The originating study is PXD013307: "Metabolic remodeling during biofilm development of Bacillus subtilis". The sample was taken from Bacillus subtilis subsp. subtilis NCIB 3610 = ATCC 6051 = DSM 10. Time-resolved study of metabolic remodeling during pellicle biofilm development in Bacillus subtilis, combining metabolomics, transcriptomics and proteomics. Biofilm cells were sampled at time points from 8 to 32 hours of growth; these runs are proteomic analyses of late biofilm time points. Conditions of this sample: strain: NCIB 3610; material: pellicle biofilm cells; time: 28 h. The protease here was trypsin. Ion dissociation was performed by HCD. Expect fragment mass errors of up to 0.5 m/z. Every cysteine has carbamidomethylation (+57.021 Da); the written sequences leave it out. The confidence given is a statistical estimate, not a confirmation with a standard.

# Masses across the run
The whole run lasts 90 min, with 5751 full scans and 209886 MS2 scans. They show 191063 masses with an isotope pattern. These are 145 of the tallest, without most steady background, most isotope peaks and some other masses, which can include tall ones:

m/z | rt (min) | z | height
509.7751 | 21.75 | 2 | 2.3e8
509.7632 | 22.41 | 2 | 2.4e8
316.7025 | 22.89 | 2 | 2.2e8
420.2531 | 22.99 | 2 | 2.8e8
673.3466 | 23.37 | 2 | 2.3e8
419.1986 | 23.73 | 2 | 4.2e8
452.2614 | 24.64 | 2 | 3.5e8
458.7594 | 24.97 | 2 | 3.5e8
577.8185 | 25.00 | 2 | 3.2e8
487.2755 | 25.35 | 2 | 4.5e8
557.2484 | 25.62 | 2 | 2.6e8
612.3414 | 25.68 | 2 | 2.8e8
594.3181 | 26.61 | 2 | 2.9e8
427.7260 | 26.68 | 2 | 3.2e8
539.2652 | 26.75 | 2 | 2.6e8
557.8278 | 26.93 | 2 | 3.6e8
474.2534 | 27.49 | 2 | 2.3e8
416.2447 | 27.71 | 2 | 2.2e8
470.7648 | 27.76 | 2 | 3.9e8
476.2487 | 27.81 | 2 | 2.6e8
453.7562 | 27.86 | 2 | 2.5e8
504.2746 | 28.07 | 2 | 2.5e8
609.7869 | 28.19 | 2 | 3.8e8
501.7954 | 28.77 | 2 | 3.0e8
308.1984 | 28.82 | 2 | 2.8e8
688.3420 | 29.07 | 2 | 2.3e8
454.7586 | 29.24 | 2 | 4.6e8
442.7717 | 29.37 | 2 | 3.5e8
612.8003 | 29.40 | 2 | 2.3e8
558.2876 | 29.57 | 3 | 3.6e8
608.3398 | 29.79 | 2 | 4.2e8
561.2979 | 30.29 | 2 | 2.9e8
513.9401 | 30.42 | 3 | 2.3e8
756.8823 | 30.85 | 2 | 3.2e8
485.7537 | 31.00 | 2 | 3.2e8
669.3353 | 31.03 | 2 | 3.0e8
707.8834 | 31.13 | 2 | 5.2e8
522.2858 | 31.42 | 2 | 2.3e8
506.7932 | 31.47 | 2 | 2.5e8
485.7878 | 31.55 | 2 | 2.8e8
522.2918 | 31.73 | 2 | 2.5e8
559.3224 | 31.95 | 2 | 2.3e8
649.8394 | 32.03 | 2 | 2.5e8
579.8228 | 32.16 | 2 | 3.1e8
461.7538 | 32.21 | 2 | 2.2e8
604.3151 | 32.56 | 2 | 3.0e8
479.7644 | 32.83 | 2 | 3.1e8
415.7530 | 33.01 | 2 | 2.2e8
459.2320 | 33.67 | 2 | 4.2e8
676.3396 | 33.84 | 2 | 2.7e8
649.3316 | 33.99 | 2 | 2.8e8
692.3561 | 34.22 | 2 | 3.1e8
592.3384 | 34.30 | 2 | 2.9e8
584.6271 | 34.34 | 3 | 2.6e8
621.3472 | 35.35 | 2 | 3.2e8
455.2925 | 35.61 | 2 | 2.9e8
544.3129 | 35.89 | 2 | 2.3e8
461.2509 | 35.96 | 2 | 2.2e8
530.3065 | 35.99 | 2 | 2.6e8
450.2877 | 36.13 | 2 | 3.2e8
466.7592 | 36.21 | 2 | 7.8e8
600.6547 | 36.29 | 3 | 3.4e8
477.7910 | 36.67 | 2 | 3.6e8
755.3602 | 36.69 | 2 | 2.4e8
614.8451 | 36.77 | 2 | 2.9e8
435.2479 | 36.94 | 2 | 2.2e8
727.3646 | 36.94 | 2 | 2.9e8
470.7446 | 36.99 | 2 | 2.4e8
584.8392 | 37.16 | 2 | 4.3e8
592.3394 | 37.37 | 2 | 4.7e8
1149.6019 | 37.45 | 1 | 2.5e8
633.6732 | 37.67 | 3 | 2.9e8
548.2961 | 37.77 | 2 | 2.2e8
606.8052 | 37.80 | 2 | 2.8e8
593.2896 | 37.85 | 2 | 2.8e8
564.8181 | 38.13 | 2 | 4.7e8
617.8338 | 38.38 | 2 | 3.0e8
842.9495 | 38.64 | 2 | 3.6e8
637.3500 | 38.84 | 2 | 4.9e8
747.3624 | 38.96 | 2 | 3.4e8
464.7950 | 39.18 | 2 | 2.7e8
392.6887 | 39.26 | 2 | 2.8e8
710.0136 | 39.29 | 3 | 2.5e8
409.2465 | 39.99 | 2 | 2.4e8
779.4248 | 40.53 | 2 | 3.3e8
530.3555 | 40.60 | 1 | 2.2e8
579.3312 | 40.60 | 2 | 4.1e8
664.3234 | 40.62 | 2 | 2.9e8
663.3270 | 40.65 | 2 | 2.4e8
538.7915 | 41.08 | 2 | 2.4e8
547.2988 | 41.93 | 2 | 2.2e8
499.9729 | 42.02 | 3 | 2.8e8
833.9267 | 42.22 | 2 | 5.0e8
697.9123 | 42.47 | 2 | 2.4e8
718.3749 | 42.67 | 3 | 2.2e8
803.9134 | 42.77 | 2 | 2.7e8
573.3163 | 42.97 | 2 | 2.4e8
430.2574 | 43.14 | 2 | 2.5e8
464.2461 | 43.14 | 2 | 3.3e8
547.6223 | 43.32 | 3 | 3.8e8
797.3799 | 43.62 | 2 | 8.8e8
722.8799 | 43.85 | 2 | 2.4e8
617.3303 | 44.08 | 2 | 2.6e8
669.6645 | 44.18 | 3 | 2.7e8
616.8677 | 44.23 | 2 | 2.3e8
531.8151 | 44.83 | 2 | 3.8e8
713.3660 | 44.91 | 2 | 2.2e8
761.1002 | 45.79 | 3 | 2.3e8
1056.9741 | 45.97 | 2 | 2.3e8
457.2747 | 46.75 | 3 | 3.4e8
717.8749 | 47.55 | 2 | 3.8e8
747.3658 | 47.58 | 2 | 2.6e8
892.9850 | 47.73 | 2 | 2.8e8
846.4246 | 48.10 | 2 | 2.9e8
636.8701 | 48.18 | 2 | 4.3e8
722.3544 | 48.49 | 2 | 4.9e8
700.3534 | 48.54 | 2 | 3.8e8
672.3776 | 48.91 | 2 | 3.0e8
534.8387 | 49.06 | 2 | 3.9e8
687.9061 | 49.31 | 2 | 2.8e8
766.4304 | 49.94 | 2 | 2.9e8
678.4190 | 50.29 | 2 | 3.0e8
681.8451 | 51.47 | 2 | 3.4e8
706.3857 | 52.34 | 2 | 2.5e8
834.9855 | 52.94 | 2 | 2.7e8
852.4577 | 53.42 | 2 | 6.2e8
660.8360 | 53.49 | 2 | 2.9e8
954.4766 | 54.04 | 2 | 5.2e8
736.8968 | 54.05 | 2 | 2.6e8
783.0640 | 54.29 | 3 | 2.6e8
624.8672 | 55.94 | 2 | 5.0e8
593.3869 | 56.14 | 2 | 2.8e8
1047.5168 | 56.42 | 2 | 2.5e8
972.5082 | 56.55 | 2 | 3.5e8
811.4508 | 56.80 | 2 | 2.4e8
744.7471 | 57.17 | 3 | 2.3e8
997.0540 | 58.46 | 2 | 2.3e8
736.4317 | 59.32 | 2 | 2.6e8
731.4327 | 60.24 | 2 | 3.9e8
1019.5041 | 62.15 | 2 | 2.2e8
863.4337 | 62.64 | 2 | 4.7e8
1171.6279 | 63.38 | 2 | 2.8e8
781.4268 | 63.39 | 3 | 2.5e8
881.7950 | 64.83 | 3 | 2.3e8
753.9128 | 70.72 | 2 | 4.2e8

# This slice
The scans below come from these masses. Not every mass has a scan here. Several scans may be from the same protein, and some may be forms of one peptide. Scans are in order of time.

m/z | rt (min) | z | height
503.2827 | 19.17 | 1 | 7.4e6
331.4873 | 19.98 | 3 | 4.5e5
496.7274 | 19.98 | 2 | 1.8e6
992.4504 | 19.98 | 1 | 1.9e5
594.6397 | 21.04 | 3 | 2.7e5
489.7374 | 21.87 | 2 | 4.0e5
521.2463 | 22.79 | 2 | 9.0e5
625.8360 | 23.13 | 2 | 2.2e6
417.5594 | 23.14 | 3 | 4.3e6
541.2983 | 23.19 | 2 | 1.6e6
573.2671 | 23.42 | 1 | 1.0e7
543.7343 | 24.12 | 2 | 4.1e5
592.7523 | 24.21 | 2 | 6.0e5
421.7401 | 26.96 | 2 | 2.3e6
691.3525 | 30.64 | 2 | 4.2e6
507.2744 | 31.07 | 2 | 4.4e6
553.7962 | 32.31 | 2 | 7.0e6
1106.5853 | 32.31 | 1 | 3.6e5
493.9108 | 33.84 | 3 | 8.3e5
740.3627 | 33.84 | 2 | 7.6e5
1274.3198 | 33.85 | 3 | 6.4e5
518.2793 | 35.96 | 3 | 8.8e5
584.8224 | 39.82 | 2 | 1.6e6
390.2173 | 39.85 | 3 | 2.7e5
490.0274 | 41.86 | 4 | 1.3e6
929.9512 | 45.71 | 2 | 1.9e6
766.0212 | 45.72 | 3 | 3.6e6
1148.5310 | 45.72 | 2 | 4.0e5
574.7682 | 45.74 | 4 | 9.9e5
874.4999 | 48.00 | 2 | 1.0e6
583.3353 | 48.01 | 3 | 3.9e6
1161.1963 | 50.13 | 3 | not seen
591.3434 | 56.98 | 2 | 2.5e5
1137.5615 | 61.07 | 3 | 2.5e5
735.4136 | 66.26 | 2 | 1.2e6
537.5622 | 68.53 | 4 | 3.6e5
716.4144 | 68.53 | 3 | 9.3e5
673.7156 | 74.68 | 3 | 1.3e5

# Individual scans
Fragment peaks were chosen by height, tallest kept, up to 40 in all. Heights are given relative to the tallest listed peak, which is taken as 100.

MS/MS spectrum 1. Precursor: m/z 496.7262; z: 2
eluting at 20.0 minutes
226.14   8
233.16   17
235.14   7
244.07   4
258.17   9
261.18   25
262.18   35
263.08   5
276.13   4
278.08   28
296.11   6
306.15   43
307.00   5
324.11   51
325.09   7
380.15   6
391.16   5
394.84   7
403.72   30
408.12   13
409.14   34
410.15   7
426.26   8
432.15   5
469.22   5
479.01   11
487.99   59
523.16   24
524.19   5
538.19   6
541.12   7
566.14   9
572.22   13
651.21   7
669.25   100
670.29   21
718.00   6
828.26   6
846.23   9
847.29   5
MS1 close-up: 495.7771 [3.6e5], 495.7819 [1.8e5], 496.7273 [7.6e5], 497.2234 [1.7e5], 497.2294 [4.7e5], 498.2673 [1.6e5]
Proposed sequence: EGHPYFDK, confident, 99%
Protein: Bacilliredoxin reductase Bdr (bdr, P50736)
What each peak is: 669.25 (y5), 487.99 (p-H2O^2), 324.11 (b3), 306.15 (b3-H2O), 262.18 (y2), 409.14 (y3), 403.72 (y6^2), 670.29 (y5 isotope), 572.22 (y4), 566.14 (b5-H2O), 846.23 (b7), 651.21 (y5-H2O), 410.15 (y3 isotope), 296.11 (a3), 828.26 (b7-H2O), 391.16 (y3-H2O), 432.15 (y7^2), 847.29 (b7 isotope), 244.07 (y2-H2O)

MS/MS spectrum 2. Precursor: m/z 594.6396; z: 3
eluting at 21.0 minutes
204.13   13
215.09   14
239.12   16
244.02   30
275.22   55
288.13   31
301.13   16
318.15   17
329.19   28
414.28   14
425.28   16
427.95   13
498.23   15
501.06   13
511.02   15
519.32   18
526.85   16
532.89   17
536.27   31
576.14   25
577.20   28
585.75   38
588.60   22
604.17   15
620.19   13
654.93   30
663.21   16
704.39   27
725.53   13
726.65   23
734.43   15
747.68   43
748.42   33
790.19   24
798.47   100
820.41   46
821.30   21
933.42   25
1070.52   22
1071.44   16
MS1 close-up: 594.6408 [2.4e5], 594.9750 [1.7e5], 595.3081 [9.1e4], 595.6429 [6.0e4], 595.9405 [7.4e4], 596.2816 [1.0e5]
Proposed sequence: GETSVTHHISLTEDKK, confident, 99%
Protein: Uncharacterized protein YbfJ (ybfJ, O31451)
What each peak is: 798.47 (y14^2), 275.22 (y2), 820.41 (y7), 747.68 (y13^2), 536.27 (y9^2), 288.13 (b3), 654.93 (y11^2), 704.39 (y12^2), 933.42 (y8), 588.60 (p-H2O^3), 1070.52 (y9), 821.30 (y7 isotope), 519.32 (y4), 532.89 (y14^3), 1071.44 (y9 isotope), 425.28 (b8^2), 604.17 (y10^2), 620.19 (y5)

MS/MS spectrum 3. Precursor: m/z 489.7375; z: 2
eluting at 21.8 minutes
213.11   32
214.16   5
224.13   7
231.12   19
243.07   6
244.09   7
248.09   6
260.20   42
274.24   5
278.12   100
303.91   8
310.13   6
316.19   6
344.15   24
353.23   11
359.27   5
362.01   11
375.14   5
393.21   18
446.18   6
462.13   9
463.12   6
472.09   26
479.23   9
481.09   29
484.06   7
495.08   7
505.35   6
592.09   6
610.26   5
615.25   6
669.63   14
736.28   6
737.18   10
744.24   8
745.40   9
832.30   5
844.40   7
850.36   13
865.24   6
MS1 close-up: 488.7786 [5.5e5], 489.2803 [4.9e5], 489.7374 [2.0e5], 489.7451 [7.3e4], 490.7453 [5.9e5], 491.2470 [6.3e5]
Proposed sequence: unknown

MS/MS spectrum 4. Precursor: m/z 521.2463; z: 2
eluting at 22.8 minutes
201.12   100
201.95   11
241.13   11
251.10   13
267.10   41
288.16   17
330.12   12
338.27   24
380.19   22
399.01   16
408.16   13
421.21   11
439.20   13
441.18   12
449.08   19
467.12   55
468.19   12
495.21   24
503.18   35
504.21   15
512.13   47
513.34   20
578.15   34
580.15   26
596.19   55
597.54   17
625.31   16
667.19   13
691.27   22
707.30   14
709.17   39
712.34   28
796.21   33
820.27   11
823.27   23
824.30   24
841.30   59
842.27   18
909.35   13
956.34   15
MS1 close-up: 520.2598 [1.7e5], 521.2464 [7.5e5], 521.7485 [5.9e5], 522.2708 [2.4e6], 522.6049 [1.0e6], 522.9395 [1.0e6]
Proposed sequence: AEESIHELN, confident, 99%
Protein: Penicillin V acylase (yxeI, P54948)
What each peak is: 201.12 (b2), 841.30 (y7), 796.21 (b7), 712.34 (y6), 495.21 (y4-NH3), 824.30 (y7-NH3), 823.27 (y7-H2O), 842.27 (y7 isotope), 399.01 (b4-H2O), 625.31 (y5), 909.35 (b8), 667.19 (b6), 330.12 (b3), 421.21 (y7^2)

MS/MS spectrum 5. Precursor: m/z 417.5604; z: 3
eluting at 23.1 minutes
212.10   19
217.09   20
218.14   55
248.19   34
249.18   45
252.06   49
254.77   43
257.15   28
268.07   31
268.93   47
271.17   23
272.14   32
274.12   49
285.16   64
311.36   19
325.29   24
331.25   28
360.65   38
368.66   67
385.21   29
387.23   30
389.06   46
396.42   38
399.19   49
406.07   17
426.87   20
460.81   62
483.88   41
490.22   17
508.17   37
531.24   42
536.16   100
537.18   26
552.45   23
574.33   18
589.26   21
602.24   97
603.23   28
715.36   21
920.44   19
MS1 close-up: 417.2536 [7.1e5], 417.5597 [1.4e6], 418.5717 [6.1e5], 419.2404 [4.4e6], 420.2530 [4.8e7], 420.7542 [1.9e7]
Proposed sequence: FHGGHIAAEIAK, confident, 99%
Protein: Bacilliredoxin reductase Bdr (bdr, P50736)
What each peak is: 536.16 (b5), 602.24 (y6), 368.66 (y11^3), 285.16 (b2), 460.81 (b9^2), 218.14 (y2), 399.19 (b4), 531.24 (y5), 483.88 (y10^2), 360.65 (b7^2), 396.42 (b8^2), 387.23 (b8-H2O^2), 331.25 (y3), 603.23 (y6 isotope), 257.15 (a2), 537.18 (b5 isotope), 325.29 (b6^2), 552.45 (y11^2), 715.36 (y7), 426.87 (y8^2), 217.09 (b6^3), 920.44 (b9)

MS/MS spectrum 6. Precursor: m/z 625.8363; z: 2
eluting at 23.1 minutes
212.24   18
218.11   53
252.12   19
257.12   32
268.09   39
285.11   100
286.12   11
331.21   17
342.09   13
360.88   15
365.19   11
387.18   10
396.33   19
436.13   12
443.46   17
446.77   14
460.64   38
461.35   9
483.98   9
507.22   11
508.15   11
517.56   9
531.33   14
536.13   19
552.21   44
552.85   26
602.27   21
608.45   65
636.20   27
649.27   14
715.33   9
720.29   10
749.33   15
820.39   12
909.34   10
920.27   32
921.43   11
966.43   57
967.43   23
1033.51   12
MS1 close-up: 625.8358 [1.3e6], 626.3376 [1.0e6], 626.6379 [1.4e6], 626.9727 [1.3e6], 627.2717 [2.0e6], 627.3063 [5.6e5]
Same neutral mass as scan 5, at another charge and at about the same time. Recurring here: scan 5's b9^2, y2, y3, y5, y6, y7, y10^2 and y11^2.
Proposed sequence: FHGGHIAAEIAK, confident, 99%
Protein: Bacilliredoxin reductase Bdr (bdr, P50736)
What each peak is: 285.11 (b2), 966.43 (y10), 218.11 (y2), 552.21 (y11^2), 460.64 (b9^2), 257.12 (a2), 920.27 (b9), 967.43 (y10 isotope), 602.27 (y6), 536.13 (b5), 396.33 (b8^2), 331.21 (y3), 531.33 (y5), 649.27 (b6), 342.09 (b3), 1033.51 (b10), 921.43 (b9 isotope), 508.15 (a5), 909.34 (y9), 720.29 (b7), 483.98 (y10^2), 715.33 (y7)

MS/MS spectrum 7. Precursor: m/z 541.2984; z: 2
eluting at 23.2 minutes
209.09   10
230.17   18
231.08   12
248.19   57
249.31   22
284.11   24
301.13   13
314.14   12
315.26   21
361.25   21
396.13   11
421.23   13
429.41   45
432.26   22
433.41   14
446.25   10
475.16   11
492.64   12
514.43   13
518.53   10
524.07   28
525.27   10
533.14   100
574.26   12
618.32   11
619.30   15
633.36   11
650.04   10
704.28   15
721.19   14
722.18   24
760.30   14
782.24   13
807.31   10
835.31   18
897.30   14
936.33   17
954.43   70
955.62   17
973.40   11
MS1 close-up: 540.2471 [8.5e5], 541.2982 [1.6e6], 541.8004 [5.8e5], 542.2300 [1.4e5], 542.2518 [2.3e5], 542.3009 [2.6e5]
Proposed sequence: KGDYSVALTK, confident, 99%
Protein: Uncharacterized protein YbfJ (ybfJ, O31451)
What each peak is: 248.19 (y2), 284.11 (b3-NH3), 432.26 (y4), 361.25 (y3), 230.17 (y2-H2O), 704.28 (b7-NH3), 721.19 (b7), 301.13 (b3), 618.32 (y6), 633.36 (b6-NH3), 446.25 (b4-H2O)

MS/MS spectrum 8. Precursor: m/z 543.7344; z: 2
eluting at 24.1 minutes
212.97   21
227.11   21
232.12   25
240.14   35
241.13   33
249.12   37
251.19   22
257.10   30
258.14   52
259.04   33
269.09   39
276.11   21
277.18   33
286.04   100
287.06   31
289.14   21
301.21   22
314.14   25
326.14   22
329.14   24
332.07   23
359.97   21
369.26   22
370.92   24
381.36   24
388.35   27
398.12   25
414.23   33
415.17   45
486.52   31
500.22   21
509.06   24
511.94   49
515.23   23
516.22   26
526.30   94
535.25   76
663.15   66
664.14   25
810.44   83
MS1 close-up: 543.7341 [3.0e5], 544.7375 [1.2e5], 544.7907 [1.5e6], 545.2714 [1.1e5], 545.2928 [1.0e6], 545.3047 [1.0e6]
Proposed sequence: M[+15.9949]EFGACVEK, possible, 60%
Protein: Bacilliredoxin reductase Bdr (bdr, P50736), if the peptide is right
What each peak is: 810.44 (y7), 535.25 (y4), 663.15 (y6), 249.12 (a2), 277.18 (b2), 664.14 (y6 isotope), 276.11 (y2)

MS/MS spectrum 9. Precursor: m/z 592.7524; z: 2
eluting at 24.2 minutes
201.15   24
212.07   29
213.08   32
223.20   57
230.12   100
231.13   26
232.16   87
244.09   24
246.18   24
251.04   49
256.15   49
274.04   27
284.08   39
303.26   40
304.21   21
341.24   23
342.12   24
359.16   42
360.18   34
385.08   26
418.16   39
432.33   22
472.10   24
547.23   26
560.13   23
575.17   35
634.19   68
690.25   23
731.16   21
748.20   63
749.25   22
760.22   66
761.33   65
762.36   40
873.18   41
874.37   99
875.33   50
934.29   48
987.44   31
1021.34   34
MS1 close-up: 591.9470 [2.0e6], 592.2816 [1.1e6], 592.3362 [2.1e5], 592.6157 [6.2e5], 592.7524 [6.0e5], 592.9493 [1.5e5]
Proposed sequence: YSWNSEADGR, confident, 99%
Protein: Penicillin V acylase (yxeI, P54948)
What each peak is: 232.16 (y2), 634.19 (y6), 748.20 (y7), 251.04 (b2), 934.29 (y8), 418.16 (y4), 1021.34 (y9), 274.04 (y5^2), 547.23 (y5), 731.16 (y7-NH3)

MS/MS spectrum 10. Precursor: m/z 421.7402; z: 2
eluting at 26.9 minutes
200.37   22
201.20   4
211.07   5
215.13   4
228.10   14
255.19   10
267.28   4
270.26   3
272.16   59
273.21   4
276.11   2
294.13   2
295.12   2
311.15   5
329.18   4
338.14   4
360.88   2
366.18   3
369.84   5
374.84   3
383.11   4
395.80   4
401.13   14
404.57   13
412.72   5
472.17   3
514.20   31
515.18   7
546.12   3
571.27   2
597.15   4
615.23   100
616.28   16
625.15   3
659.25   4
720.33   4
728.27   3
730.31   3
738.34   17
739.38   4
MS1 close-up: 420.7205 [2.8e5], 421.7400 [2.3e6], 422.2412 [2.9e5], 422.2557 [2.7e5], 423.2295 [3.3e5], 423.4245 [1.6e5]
Proposed sequence: NLTIEPR, confident, 99%
Protein: Penicillin V acylase (yxeI, P54948)
What each peak is: 615.23 (y5), 272.16 (y2), 514.20 (y4), 616.28 (y5 isotope), 228.10 (b2), 401.13 (y3), 255.19 (y2-NH3), 515.18 (y4 isotope), 412.72 (p-H2O^2), 311.15 (b3-H2O), 211.07 (b2-NH3), 383.11 (y3-H2O), 329.18 (b3), 571.27 (b5)

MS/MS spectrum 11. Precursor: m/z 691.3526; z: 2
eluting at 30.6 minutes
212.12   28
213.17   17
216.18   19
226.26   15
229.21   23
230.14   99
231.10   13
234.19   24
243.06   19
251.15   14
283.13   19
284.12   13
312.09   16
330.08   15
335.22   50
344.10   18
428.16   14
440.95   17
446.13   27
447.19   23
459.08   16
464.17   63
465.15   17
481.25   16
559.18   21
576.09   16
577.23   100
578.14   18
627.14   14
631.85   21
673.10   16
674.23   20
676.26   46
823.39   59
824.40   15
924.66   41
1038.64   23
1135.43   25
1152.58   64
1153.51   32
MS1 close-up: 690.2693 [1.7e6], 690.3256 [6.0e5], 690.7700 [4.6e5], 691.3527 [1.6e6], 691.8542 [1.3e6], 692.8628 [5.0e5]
Proposed sequence: TQNNTFVIETSK, confident, 99%
Protein: Bacilliredoxin reductase Bdr (bdr, P50736)
What each peak is: 577.23 (y5), 230.14 (b2), 1152.58 (y10), 464.17 (y4), 823.39 (y7), 335.22 (y3), 676.26 (y6), 924.66 (y8), 1153.51 (y10 isotope), 212.12 (b2-H2O), 446.13 (y4-H2O), 234.19 (y2), 1038.64 (y9), 559.18 (b5), 216.18 (y2-H2O), 344.10 (b3), 578.14 (y5 isotope), 440.95 (b4-NH3), 465.15 (y4 isotope), 824.40 (y7 isotope)

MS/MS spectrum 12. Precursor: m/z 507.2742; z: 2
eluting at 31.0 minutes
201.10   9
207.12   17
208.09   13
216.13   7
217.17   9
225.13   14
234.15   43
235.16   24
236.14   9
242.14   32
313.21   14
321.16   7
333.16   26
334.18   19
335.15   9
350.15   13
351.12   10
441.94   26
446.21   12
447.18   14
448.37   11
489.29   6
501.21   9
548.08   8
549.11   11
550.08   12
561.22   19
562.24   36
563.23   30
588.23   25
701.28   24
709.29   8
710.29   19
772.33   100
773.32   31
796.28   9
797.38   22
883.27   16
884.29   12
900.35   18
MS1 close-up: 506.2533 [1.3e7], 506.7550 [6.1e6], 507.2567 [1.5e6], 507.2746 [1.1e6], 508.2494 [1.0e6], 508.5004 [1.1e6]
Proposed sequence: IQALSYYR, confident, 99%
Protein: Bacilliredoxin reductase Bdr (bdr, P50736)
What each peak is: 772.33 (y6), 242.14 (b2), 773.32 (y6 isotope), 588.23 (y4), 701.28 (y5), 900.35 (y7), 313.21 (b3), 225.13 (b2-NH3), 501.21 (y3), 321.16 (y2-NH3)

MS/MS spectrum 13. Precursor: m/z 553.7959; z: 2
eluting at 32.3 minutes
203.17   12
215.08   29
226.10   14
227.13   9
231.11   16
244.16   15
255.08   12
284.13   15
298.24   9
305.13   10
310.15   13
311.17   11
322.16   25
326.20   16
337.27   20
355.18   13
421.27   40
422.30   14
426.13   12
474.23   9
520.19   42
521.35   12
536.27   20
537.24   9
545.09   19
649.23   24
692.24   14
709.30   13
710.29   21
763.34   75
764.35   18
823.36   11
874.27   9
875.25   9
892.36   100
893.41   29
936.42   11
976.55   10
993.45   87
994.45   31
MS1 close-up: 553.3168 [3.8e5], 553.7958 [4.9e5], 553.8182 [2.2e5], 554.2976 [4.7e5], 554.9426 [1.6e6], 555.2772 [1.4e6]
Proposed sequence: ITENEVVFR, confident, 99%
Protein: Bacilliredoxin reductase Bdr (bdr, P50736)
What each peak is: 892.36 (y7), 993.45 (y8), 763.34 (y6), 520.19 (y4), 421.27 (y3), 994.45 (y8 isotope), 893.41 (y7 isotope), 215.08 (b2), 322.16 (y2), 649.23 (y5), 764.35 (y6 isotope), 326.20 (b3-H2O), 422.30 (y3 isotope), 521.35 (y4 isotope), 305.13 (y2-NH3)

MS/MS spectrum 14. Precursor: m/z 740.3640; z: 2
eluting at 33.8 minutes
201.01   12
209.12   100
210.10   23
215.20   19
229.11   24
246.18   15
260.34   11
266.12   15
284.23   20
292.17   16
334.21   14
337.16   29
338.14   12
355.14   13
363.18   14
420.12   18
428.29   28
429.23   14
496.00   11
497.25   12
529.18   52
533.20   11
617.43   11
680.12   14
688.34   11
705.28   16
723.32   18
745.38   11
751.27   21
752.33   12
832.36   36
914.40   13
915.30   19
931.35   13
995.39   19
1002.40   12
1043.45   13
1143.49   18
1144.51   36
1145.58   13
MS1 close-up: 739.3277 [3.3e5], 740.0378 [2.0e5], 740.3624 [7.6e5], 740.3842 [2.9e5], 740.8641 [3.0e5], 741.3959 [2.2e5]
Proposed sequence: AHQTQYAFIGMGR, confident, 99%
Protein: Penicillin V acylase (yxeI, P54948)
What each peak is: 209.12 (b2), 337.16 (b3), 751.27 (y7), 1143.49 (y10), 420.12 (y4 or b4-H2O), 680.12 (y6), 363.18 (y3), 1043.45 (b9-NH3), 914.40 (y8), 752.33 (y7 isotope), 533.20 (y5)

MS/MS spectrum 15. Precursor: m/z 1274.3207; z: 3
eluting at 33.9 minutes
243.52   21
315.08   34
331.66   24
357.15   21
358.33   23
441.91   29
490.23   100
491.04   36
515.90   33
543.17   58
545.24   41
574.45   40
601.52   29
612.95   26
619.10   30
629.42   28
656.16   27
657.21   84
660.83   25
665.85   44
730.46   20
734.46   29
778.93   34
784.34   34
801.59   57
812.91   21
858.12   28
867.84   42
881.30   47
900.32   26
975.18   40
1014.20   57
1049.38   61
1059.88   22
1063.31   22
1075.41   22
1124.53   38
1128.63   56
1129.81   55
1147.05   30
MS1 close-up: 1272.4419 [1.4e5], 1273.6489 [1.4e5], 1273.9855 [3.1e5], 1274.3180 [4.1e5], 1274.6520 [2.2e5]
Proposed sequence: no confident match

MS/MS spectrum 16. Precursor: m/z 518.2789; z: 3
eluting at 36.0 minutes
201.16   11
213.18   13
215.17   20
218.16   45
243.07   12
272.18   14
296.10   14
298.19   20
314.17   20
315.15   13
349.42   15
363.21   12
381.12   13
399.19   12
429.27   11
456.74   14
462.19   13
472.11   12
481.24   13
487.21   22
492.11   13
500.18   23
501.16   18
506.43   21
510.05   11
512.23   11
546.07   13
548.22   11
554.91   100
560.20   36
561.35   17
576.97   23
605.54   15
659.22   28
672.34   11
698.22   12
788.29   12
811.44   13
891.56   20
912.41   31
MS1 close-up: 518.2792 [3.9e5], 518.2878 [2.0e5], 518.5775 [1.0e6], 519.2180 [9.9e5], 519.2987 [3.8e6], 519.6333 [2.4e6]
Proposed sequence: ETTIPVTLHVEDAK, confident, 99%
Protein: Uncharacterized protein YbfJ (ybfJ, O31451)
What each peak is: 554.91 (y10^2), 218.16 (y2), 912.41 (y8), 506.43 (y9^2), 314.17 (b3-H2O), 456.74 (y8^2), 462.19 (y4), 213.18 (b2-H2O), 811.44 (y7), 698.22 (y6), 201.16 (y2-NH3)

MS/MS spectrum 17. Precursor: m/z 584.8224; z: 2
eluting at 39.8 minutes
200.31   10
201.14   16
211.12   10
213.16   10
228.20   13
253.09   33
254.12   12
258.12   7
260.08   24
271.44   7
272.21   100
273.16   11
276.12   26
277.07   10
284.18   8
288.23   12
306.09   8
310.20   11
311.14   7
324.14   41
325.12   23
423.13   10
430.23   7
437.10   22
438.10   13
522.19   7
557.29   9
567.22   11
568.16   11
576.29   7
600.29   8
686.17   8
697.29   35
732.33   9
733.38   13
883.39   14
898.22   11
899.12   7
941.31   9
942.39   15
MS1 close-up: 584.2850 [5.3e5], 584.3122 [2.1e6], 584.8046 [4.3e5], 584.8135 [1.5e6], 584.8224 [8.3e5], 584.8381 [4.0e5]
Proposed sequence: DHAIPLVFKE, confident, 99%
Protein: Uncharacterized protein YbfJ (ybfJ, O31451)
What each peak is: 324.14 (b3), 253.09 (b2), 276.12 (y2), 437.10 (b4), 423.13 (y3), 732.33 (y6), 306.09 (b3-H2O), 258.12 (y2-H2O), 522.19 (y4)

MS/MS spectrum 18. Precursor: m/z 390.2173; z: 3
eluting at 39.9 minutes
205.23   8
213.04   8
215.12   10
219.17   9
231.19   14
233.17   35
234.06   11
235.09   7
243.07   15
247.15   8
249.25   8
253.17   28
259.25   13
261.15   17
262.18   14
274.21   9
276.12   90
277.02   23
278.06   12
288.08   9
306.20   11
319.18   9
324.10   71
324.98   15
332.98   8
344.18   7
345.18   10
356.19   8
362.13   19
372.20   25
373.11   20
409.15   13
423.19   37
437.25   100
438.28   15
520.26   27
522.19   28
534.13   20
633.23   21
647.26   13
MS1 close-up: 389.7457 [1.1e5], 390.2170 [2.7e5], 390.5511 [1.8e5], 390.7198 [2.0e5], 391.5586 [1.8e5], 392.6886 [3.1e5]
Same neutral mass as scan 17, at another charge and at about the same time. Recurring here: scan 17's b2, b4, y2, y3 and y4.
Proposed sequence: DHAIPLVFKE, confident, 99%
Protein: Uncharacterized protein YbfJ (ybfJ, O31451)
What each peak is: 437.25 (b4), 276.12 (y2), 324.10 (b3 or b6^2), 423.19 (y3), 253.17 (b2), 522.19 (y4), 534.13 (b5), 438.28 (b4 isotope), 647.26 (b6), 219.17 (b4^2)

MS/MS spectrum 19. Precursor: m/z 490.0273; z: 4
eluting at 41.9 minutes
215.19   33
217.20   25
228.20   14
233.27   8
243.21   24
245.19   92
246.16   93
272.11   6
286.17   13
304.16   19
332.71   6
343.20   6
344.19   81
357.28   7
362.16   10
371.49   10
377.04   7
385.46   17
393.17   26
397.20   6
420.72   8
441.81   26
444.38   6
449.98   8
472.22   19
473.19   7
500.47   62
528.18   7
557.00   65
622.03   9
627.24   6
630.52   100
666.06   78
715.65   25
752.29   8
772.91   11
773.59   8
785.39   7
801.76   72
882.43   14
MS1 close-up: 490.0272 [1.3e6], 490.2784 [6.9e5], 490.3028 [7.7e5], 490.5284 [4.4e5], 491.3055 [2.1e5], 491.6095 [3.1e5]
Proposed sequence: LEIGDVAFITENRKPVR, confident, 99%
Protein: Bacilliredoxin reductase Bdr (bdr, P50736)
What each peak is: 630.52 (y10^2), 666.06 (y11^2), 801.76 (y14^2), 557.00 (y9^2), 500.47 (y8^2), 215.19 (a2), 715.65 (y12^2), 243.21 (b2), 385.46 (y6^2), 772.91 (y13^2), 371.49 (y3 or y9^3), 420.72 (y10^3), 449.98 (y7^2), 528.18 (b5), 444.38 (y11^3), 627.24 (b6)

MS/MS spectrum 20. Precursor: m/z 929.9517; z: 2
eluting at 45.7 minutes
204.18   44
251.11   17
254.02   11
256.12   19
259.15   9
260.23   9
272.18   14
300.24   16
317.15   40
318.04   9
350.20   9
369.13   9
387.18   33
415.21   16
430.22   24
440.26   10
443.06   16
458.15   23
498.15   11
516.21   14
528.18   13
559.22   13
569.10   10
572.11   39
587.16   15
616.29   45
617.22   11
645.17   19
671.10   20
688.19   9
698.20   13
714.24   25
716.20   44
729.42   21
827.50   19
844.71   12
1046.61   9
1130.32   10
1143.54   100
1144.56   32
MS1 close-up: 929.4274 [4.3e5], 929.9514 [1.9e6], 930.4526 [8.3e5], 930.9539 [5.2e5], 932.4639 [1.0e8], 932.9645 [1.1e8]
Proposed sequence: APSSDEEPSTEIGEILGK, confident, 99%
Protein: Uncharacterized protein YbfJ (ybfJ, O31451)
What each peak is: 1143.54 (y11), 616.29 (y6), 716.20 (b7), 204.18 (y2), 317.15 (y3), 572.11 (y11^2), 1144.56 (y11 isotope), 430.22 (y4), 458.15 (b5), 729.42 (y7), 256.12 (b3), 587.16 (b6), 559.22 (y5), 698.20 (b7-H2O), 617.22 (y6 isotope), 1130.32 (b11), 569.10 (b6-H2O), 688.19 (a7), 1046.61 (y10)

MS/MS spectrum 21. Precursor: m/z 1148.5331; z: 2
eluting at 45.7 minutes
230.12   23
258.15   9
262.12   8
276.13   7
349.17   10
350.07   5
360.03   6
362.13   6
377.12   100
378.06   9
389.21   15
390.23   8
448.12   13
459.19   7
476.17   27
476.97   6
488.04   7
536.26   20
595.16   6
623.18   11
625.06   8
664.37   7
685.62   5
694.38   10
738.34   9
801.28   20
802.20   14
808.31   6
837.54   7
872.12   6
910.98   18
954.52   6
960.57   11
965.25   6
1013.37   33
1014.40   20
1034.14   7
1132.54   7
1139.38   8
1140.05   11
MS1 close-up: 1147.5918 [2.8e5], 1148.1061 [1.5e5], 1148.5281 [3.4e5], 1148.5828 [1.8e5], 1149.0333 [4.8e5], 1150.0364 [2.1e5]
Proposed sequence: NDFVFAMTGYHPDHQFLEK, confident, 99%
Protein: Bacilliredoxin reductase Bdr (bdr, P50736)
What each peak is: 377.12 (b3), 1013.37 (y8), 476.17 (b4), 230.12 (b2), 536.26 (y4), 1014.40 (y8 isotope), 801.28 (y6), 910.98 (y15^2), 389.21 (y3), 448.12 (a4), 960.57 (y16^2), 623.18 (b5), 694.38 (b6), 349.17 (a3), 258.15 (y2-H2O), 378.06 (b3 isotope), 1139.38 (p-H2O^2), 664.37 (y5), 1034.14 (y17^2), 837.54 (y14^2), 1132.54 (y9-H2O), 459.19 (b4-NH3), 276.13 (y2), 808.31 (b7-NH3), 595.16 (a5), 954.52 (b16^2), 965.25 (b9-H2O), 360.03 (b3-NH3), 476.97 (b4 isotope)

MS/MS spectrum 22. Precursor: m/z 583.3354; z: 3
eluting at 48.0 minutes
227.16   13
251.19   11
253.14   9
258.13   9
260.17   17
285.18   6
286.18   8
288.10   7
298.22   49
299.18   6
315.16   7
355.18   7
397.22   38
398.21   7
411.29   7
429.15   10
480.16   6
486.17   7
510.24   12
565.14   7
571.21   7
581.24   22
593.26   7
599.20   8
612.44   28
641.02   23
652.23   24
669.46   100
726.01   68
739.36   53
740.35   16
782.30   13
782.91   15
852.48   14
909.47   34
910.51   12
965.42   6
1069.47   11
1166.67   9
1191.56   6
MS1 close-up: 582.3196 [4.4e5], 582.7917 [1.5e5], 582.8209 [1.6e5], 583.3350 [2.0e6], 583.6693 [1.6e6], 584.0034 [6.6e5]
Proposed sequence: AIIIGGGPCGLSAAIHLK, confident, 99%
Protein: Bacilliredoxin reductase Bdr (bdr, P50736)
What each peak is: 669.46 (y14^2), 726.01 (y15^2), 739.36 (y7), 298.22 (b3), 397.22 (y3), 909.47 (y9), 612.44 (y12^2), 652.23 (y6), 641.02 (y13^2), 581.24 (y5), 260.17 (y2), 740.35 (y7 isotope), 782.91 (y16^2), 852.48 (y8), 510.24 (y4), 910.51 (y9 isotope), 1069.47 (y10), 1166.67 (y11), 398.21 (y3 isotope)

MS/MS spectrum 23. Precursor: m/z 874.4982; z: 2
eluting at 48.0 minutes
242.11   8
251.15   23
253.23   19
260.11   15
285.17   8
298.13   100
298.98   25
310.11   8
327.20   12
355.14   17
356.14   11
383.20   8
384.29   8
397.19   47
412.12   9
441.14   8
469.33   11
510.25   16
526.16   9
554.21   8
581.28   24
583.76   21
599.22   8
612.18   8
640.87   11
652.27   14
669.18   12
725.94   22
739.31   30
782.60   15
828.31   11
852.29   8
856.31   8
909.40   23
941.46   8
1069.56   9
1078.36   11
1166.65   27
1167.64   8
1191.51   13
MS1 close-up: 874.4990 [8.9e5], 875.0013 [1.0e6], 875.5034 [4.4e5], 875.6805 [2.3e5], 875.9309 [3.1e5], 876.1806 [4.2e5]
The same neutral mass as scan 22, in a different charge state and at about the same time. Shared peaks include scan 22's y9, y10, y11, y12^2, y13^2, y14^2, y15^2 and y16^2.
Proposed sequence: AIIIGGGPCGLSAAIHLK, confident, 99%
Protein: Bacilliredoxin reductase Bdr (bdr, P50736)
What each peak is: 298.13 (b3), 397.19 (y3), 739.31 (y7), 1166.65 (y11), 581.28 (y5), 909.40 (y9), 725.94 (y15^2), 583.76 (y11^2), 510.25 (y4), 260.11 (y2), 782.60 (y16^2), 652.27 (y6), 669.18 (y14^2), 640.87 (y13^2), 1069.56 (y10), 242.11 (y2-H2O), 554.21 (a7), 612.18 (y12^2), 383.20 (a4)

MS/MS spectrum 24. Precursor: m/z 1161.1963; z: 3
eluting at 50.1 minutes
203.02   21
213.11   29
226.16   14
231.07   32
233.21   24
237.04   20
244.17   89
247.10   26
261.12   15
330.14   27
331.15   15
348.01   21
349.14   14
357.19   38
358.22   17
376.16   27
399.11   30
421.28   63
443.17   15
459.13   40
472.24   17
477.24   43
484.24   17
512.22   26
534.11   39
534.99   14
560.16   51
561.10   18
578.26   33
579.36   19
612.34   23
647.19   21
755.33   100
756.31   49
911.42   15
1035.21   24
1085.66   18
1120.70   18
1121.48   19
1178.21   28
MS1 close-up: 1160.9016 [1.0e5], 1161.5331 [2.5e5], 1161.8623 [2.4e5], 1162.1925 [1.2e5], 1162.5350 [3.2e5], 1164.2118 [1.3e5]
Proposed sequence: ETYTTPYCIIATGYYDHPNYM[+15.9949]GVPGEDLPK, probable, 90%
Protein: Bacilliredoxin reductase Bdr (bdr, P50736)
What each peak is: 755.33 (y7), 244.17 (y2), 756.31 (y7 isotope), 477.24 (b4-H2O), 357.19 (y3), 578.26 (b5-H2O), 231.07 (b2), 213.11 (b2-H2O), 376.16 (b3-H2O), 203.02 (a2), 1120.70 (y20^2), 472.24 (y4), 911.42 (y9), 226.16 (y2-H2O)

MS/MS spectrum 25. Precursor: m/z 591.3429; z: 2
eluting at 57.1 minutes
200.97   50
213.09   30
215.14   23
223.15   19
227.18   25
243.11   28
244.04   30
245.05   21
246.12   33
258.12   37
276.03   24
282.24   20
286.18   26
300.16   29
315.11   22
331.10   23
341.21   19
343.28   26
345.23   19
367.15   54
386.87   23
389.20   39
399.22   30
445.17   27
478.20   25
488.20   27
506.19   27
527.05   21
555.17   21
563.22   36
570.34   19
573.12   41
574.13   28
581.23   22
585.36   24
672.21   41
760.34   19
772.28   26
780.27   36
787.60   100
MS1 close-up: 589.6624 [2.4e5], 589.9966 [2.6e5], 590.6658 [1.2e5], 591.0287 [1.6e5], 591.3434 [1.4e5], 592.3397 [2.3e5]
Proposed sequence: [-17.0265]-QIGIDALVIEK, confident, 99%
Protein: Bacilliredoxin reductase Bdr (bdr, P50736)
What each peak is: 787.60 (y7), 367.15 (a4), 672.21 (y6), 389.20 (y3), 563.22 (b6-H2O), 488.20 (y4), 276.03 (y2), 581.23 (b6), 282.24 (b3)

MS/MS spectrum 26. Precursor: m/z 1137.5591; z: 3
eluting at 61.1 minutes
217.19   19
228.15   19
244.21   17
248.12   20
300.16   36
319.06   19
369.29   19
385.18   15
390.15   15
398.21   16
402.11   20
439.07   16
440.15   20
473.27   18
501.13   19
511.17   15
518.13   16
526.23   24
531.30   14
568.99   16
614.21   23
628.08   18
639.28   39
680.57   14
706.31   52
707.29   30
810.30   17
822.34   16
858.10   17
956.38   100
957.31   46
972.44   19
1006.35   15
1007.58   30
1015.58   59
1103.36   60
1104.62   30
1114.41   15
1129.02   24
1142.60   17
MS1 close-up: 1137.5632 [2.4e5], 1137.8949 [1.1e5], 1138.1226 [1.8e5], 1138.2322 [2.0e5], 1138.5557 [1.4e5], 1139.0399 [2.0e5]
Proposed sequence: KLGNILFADGINESGLSCAALYFPGYAEYEK, probable, 90%
Protein: Penicillin V acylase (yxeI, P54948)
What each peak is: 956.38 (y8), 1103.36 (y9), 957.31 (y8 isotope), 639.28 (b6 or y5), 1007.58 (b20-H2O^2), 526.23 (b5), 972.44 (b9), 1142.60 (b11), 439.07 (y3), 822.34 (b16^2), 385.18 (a4)

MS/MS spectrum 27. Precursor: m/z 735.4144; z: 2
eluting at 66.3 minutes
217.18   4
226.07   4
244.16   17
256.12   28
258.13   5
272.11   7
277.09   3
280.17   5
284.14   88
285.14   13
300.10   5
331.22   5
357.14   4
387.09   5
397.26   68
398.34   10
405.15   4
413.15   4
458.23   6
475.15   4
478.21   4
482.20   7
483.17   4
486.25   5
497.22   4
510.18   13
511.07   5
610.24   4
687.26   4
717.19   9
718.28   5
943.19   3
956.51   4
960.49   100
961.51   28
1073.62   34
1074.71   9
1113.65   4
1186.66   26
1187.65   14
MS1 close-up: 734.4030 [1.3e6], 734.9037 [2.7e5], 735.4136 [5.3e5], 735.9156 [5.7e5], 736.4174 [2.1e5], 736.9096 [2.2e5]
Proposed sequence: PWILPEFEALVR, confident, 99%
Protein: Bacilliredoxin reductase Bdr (bdr, P50736)
What each peak is: 960.49 (y8), 284.14 (b2), 397.26 (b3), 1073.62 (y9), 961.51 (y8 isotope), 256.12 (a2 or y2-H2O), 1186.66 (y10), 1187.65 (y10 isotope), 510.18 (b4), 398.34 (b3 isotope), 1074.71 (y9 isotope), 717.19 (y6-NH3), 482.20 (a4), 458.23 (y4), 387.09 (y3), 511.07 (b4 isotope)

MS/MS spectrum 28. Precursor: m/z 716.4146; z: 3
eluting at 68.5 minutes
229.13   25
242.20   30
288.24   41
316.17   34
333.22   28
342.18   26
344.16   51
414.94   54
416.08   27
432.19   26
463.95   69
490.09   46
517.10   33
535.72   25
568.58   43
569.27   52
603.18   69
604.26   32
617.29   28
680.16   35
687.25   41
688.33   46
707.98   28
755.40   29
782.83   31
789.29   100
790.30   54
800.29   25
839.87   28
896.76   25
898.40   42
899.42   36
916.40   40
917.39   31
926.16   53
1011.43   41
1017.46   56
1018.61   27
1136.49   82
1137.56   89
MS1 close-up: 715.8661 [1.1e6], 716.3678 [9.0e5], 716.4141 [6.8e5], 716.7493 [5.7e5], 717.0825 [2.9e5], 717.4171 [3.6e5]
Proposed sequence: KLDLLDTVLPLHWILSDR, confident, 99%
Protein: Penicillin V acylase (yxeI, P54948)
What each peak is: 789.29 (y6), 1136.49 (y9), 603.18 (y5), 790.30 (y6 isotope), 569.27 (y9^2), 490.09 (y4), 898.40 (b8), 1011.43 (b9), 680.16 (b12^2 or b6-H2O), 604.26 (y5 isotope), 782.83 (y13^2), 839.87 (y14^2)

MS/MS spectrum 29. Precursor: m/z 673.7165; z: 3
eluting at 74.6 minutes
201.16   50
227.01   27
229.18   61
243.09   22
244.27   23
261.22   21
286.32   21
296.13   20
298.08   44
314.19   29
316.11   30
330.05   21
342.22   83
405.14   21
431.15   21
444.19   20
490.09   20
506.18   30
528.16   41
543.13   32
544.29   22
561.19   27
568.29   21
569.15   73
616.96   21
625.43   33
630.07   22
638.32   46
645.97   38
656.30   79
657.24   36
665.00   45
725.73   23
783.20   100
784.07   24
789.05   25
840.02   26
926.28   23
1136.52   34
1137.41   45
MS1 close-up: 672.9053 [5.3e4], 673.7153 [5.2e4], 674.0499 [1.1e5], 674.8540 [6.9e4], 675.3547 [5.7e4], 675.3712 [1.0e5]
Relative to scan 28, this peptide measures about 128.09 Da lighter. Shared peaks include that scan's y4, y9, y9^2 and y13^2.
Proposed sequence: LDLLDTVLPLHWILSDR, probable, 85%
Protein: Penicillin V acylase (yxeI, P54948)
What each peak is: 783.20 (y13^2), 342.22 (b3), 569.15 (y9^2), 229.18 (b2), 201.16 (a2), 1136.52 (y9), 625.43 (y10^2), 314.19 (a3), 926.28 (y7), 725.73 (y12^2), 490.09 (y4)

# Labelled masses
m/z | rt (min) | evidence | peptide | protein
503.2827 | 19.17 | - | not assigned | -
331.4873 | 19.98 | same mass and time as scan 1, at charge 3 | EGHPYFDK | bdr
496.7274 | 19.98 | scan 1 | EGHPYFDK | bdr
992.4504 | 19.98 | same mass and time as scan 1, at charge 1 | EGHPYFDK | bdr
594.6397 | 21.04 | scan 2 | GETSVTHHISLTEDKK | ybfJ
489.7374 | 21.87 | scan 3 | not assigned | -
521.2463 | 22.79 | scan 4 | AEESIHELN | yxeI
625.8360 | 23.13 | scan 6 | FHGGHIAAEIAK | bdr
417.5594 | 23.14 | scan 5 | FHGGHIAAEIAK | bdr
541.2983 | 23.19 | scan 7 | KGDYSVALTK | ybfJ
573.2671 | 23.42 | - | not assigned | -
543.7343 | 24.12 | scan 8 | M[+15.9949]EFGACVEK (uncertain) | bdr, if the peptide is right
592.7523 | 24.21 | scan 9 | YSWNSEADGR | yxeI
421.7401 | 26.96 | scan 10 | NLTIEPR | yxeI
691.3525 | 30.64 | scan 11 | TQNNTFVIETSK | bdr
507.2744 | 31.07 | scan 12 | IQALSYYR | bdr
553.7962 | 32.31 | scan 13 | ITENEVVFR | bdr
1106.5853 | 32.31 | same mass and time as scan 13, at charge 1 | ITENEVVFR | bdr
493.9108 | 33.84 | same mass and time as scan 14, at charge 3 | AHQTQYAFIGMGR | yxeI
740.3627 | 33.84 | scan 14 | AHQTQYAFIGMGR | yxeI
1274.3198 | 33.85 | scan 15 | not assigned | -
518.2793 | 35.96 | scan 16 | ETTIPVTLHVEDAK | ybfJ
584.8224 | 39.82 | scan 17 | DHAIPLVFKE | ybfJ
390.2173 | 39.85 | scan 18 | DHAIPLVFKE | ybfJ
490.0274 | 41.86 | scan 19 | LEIGDVAFITENRKPVR | bdr
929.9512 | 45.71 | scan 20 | APSSDEEPSTEIGEILGK | ybfJ
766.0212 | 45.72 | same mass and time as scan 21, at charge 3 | NDFVFAMTGYHPDHQFLEK | bdr
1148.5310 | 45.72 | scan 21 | NDFVFAMTGYHPDHQFLEK | bdr
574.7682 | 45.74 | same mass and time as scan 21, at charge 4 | NDFVFAMTGYHPDHQFLEK | bdr
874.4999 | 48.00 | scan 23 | AIIIGGGPCGLSAAIHLK | bdr
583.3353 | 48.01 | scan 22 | AIIIGGGPCGLSAAIHLK | bdr
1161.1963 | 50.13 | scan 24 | ETYTTPYCIIATGYYDHPNYM[+15.9949]GVPGEDLPK | bdr
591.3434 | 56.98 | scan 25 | [-17.0265]-QIGIDALVIEK | bdr
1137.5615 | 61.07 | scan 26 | KLGNILFADGINESGLSCAALYFPGYAEYEK | yxeI
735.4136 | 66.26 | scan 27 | PWILPEFEALVR | bdr
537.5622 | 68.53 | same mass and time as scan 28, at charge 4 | KLDLLDTVLPLHWILSDR | yxeI
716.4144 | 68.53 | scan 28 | KLDLLDTVLPLHWILSDR | yxeI
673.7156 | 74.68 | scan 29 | LDLLDTVLPLHWILSDR | yxeI

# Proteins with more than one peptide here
- Scans 1, 5, 6, 11, 12, 13, 19, 21, 22, 23, 24, 25 and 27: 11 peptides of Bacilliredoxin reductase Bdr (bdr, P50736). These scans cover residues 6-34, 57-81, 103-144, 151-158, 198-209, 224-232, 243-261 and 309-320 of its 324 residues. Scan 8 may belong here too.
- Scans 2, 7, 16, 17, 18 and 20: 5 peptides of Uncharacterized protein YbfJ (ybfJ, O31451). These scans cover residues 39-52, 66-83 and 97-132 of its 132 residues.
- Scans 4, 9, 10, 14, 26, 28 and 29: 7 peptides of Penicillin V acylase (yxeI, P54948). These scans cover residues 37-90, 131-148, 152-158 and 320-328 of its 328 residues.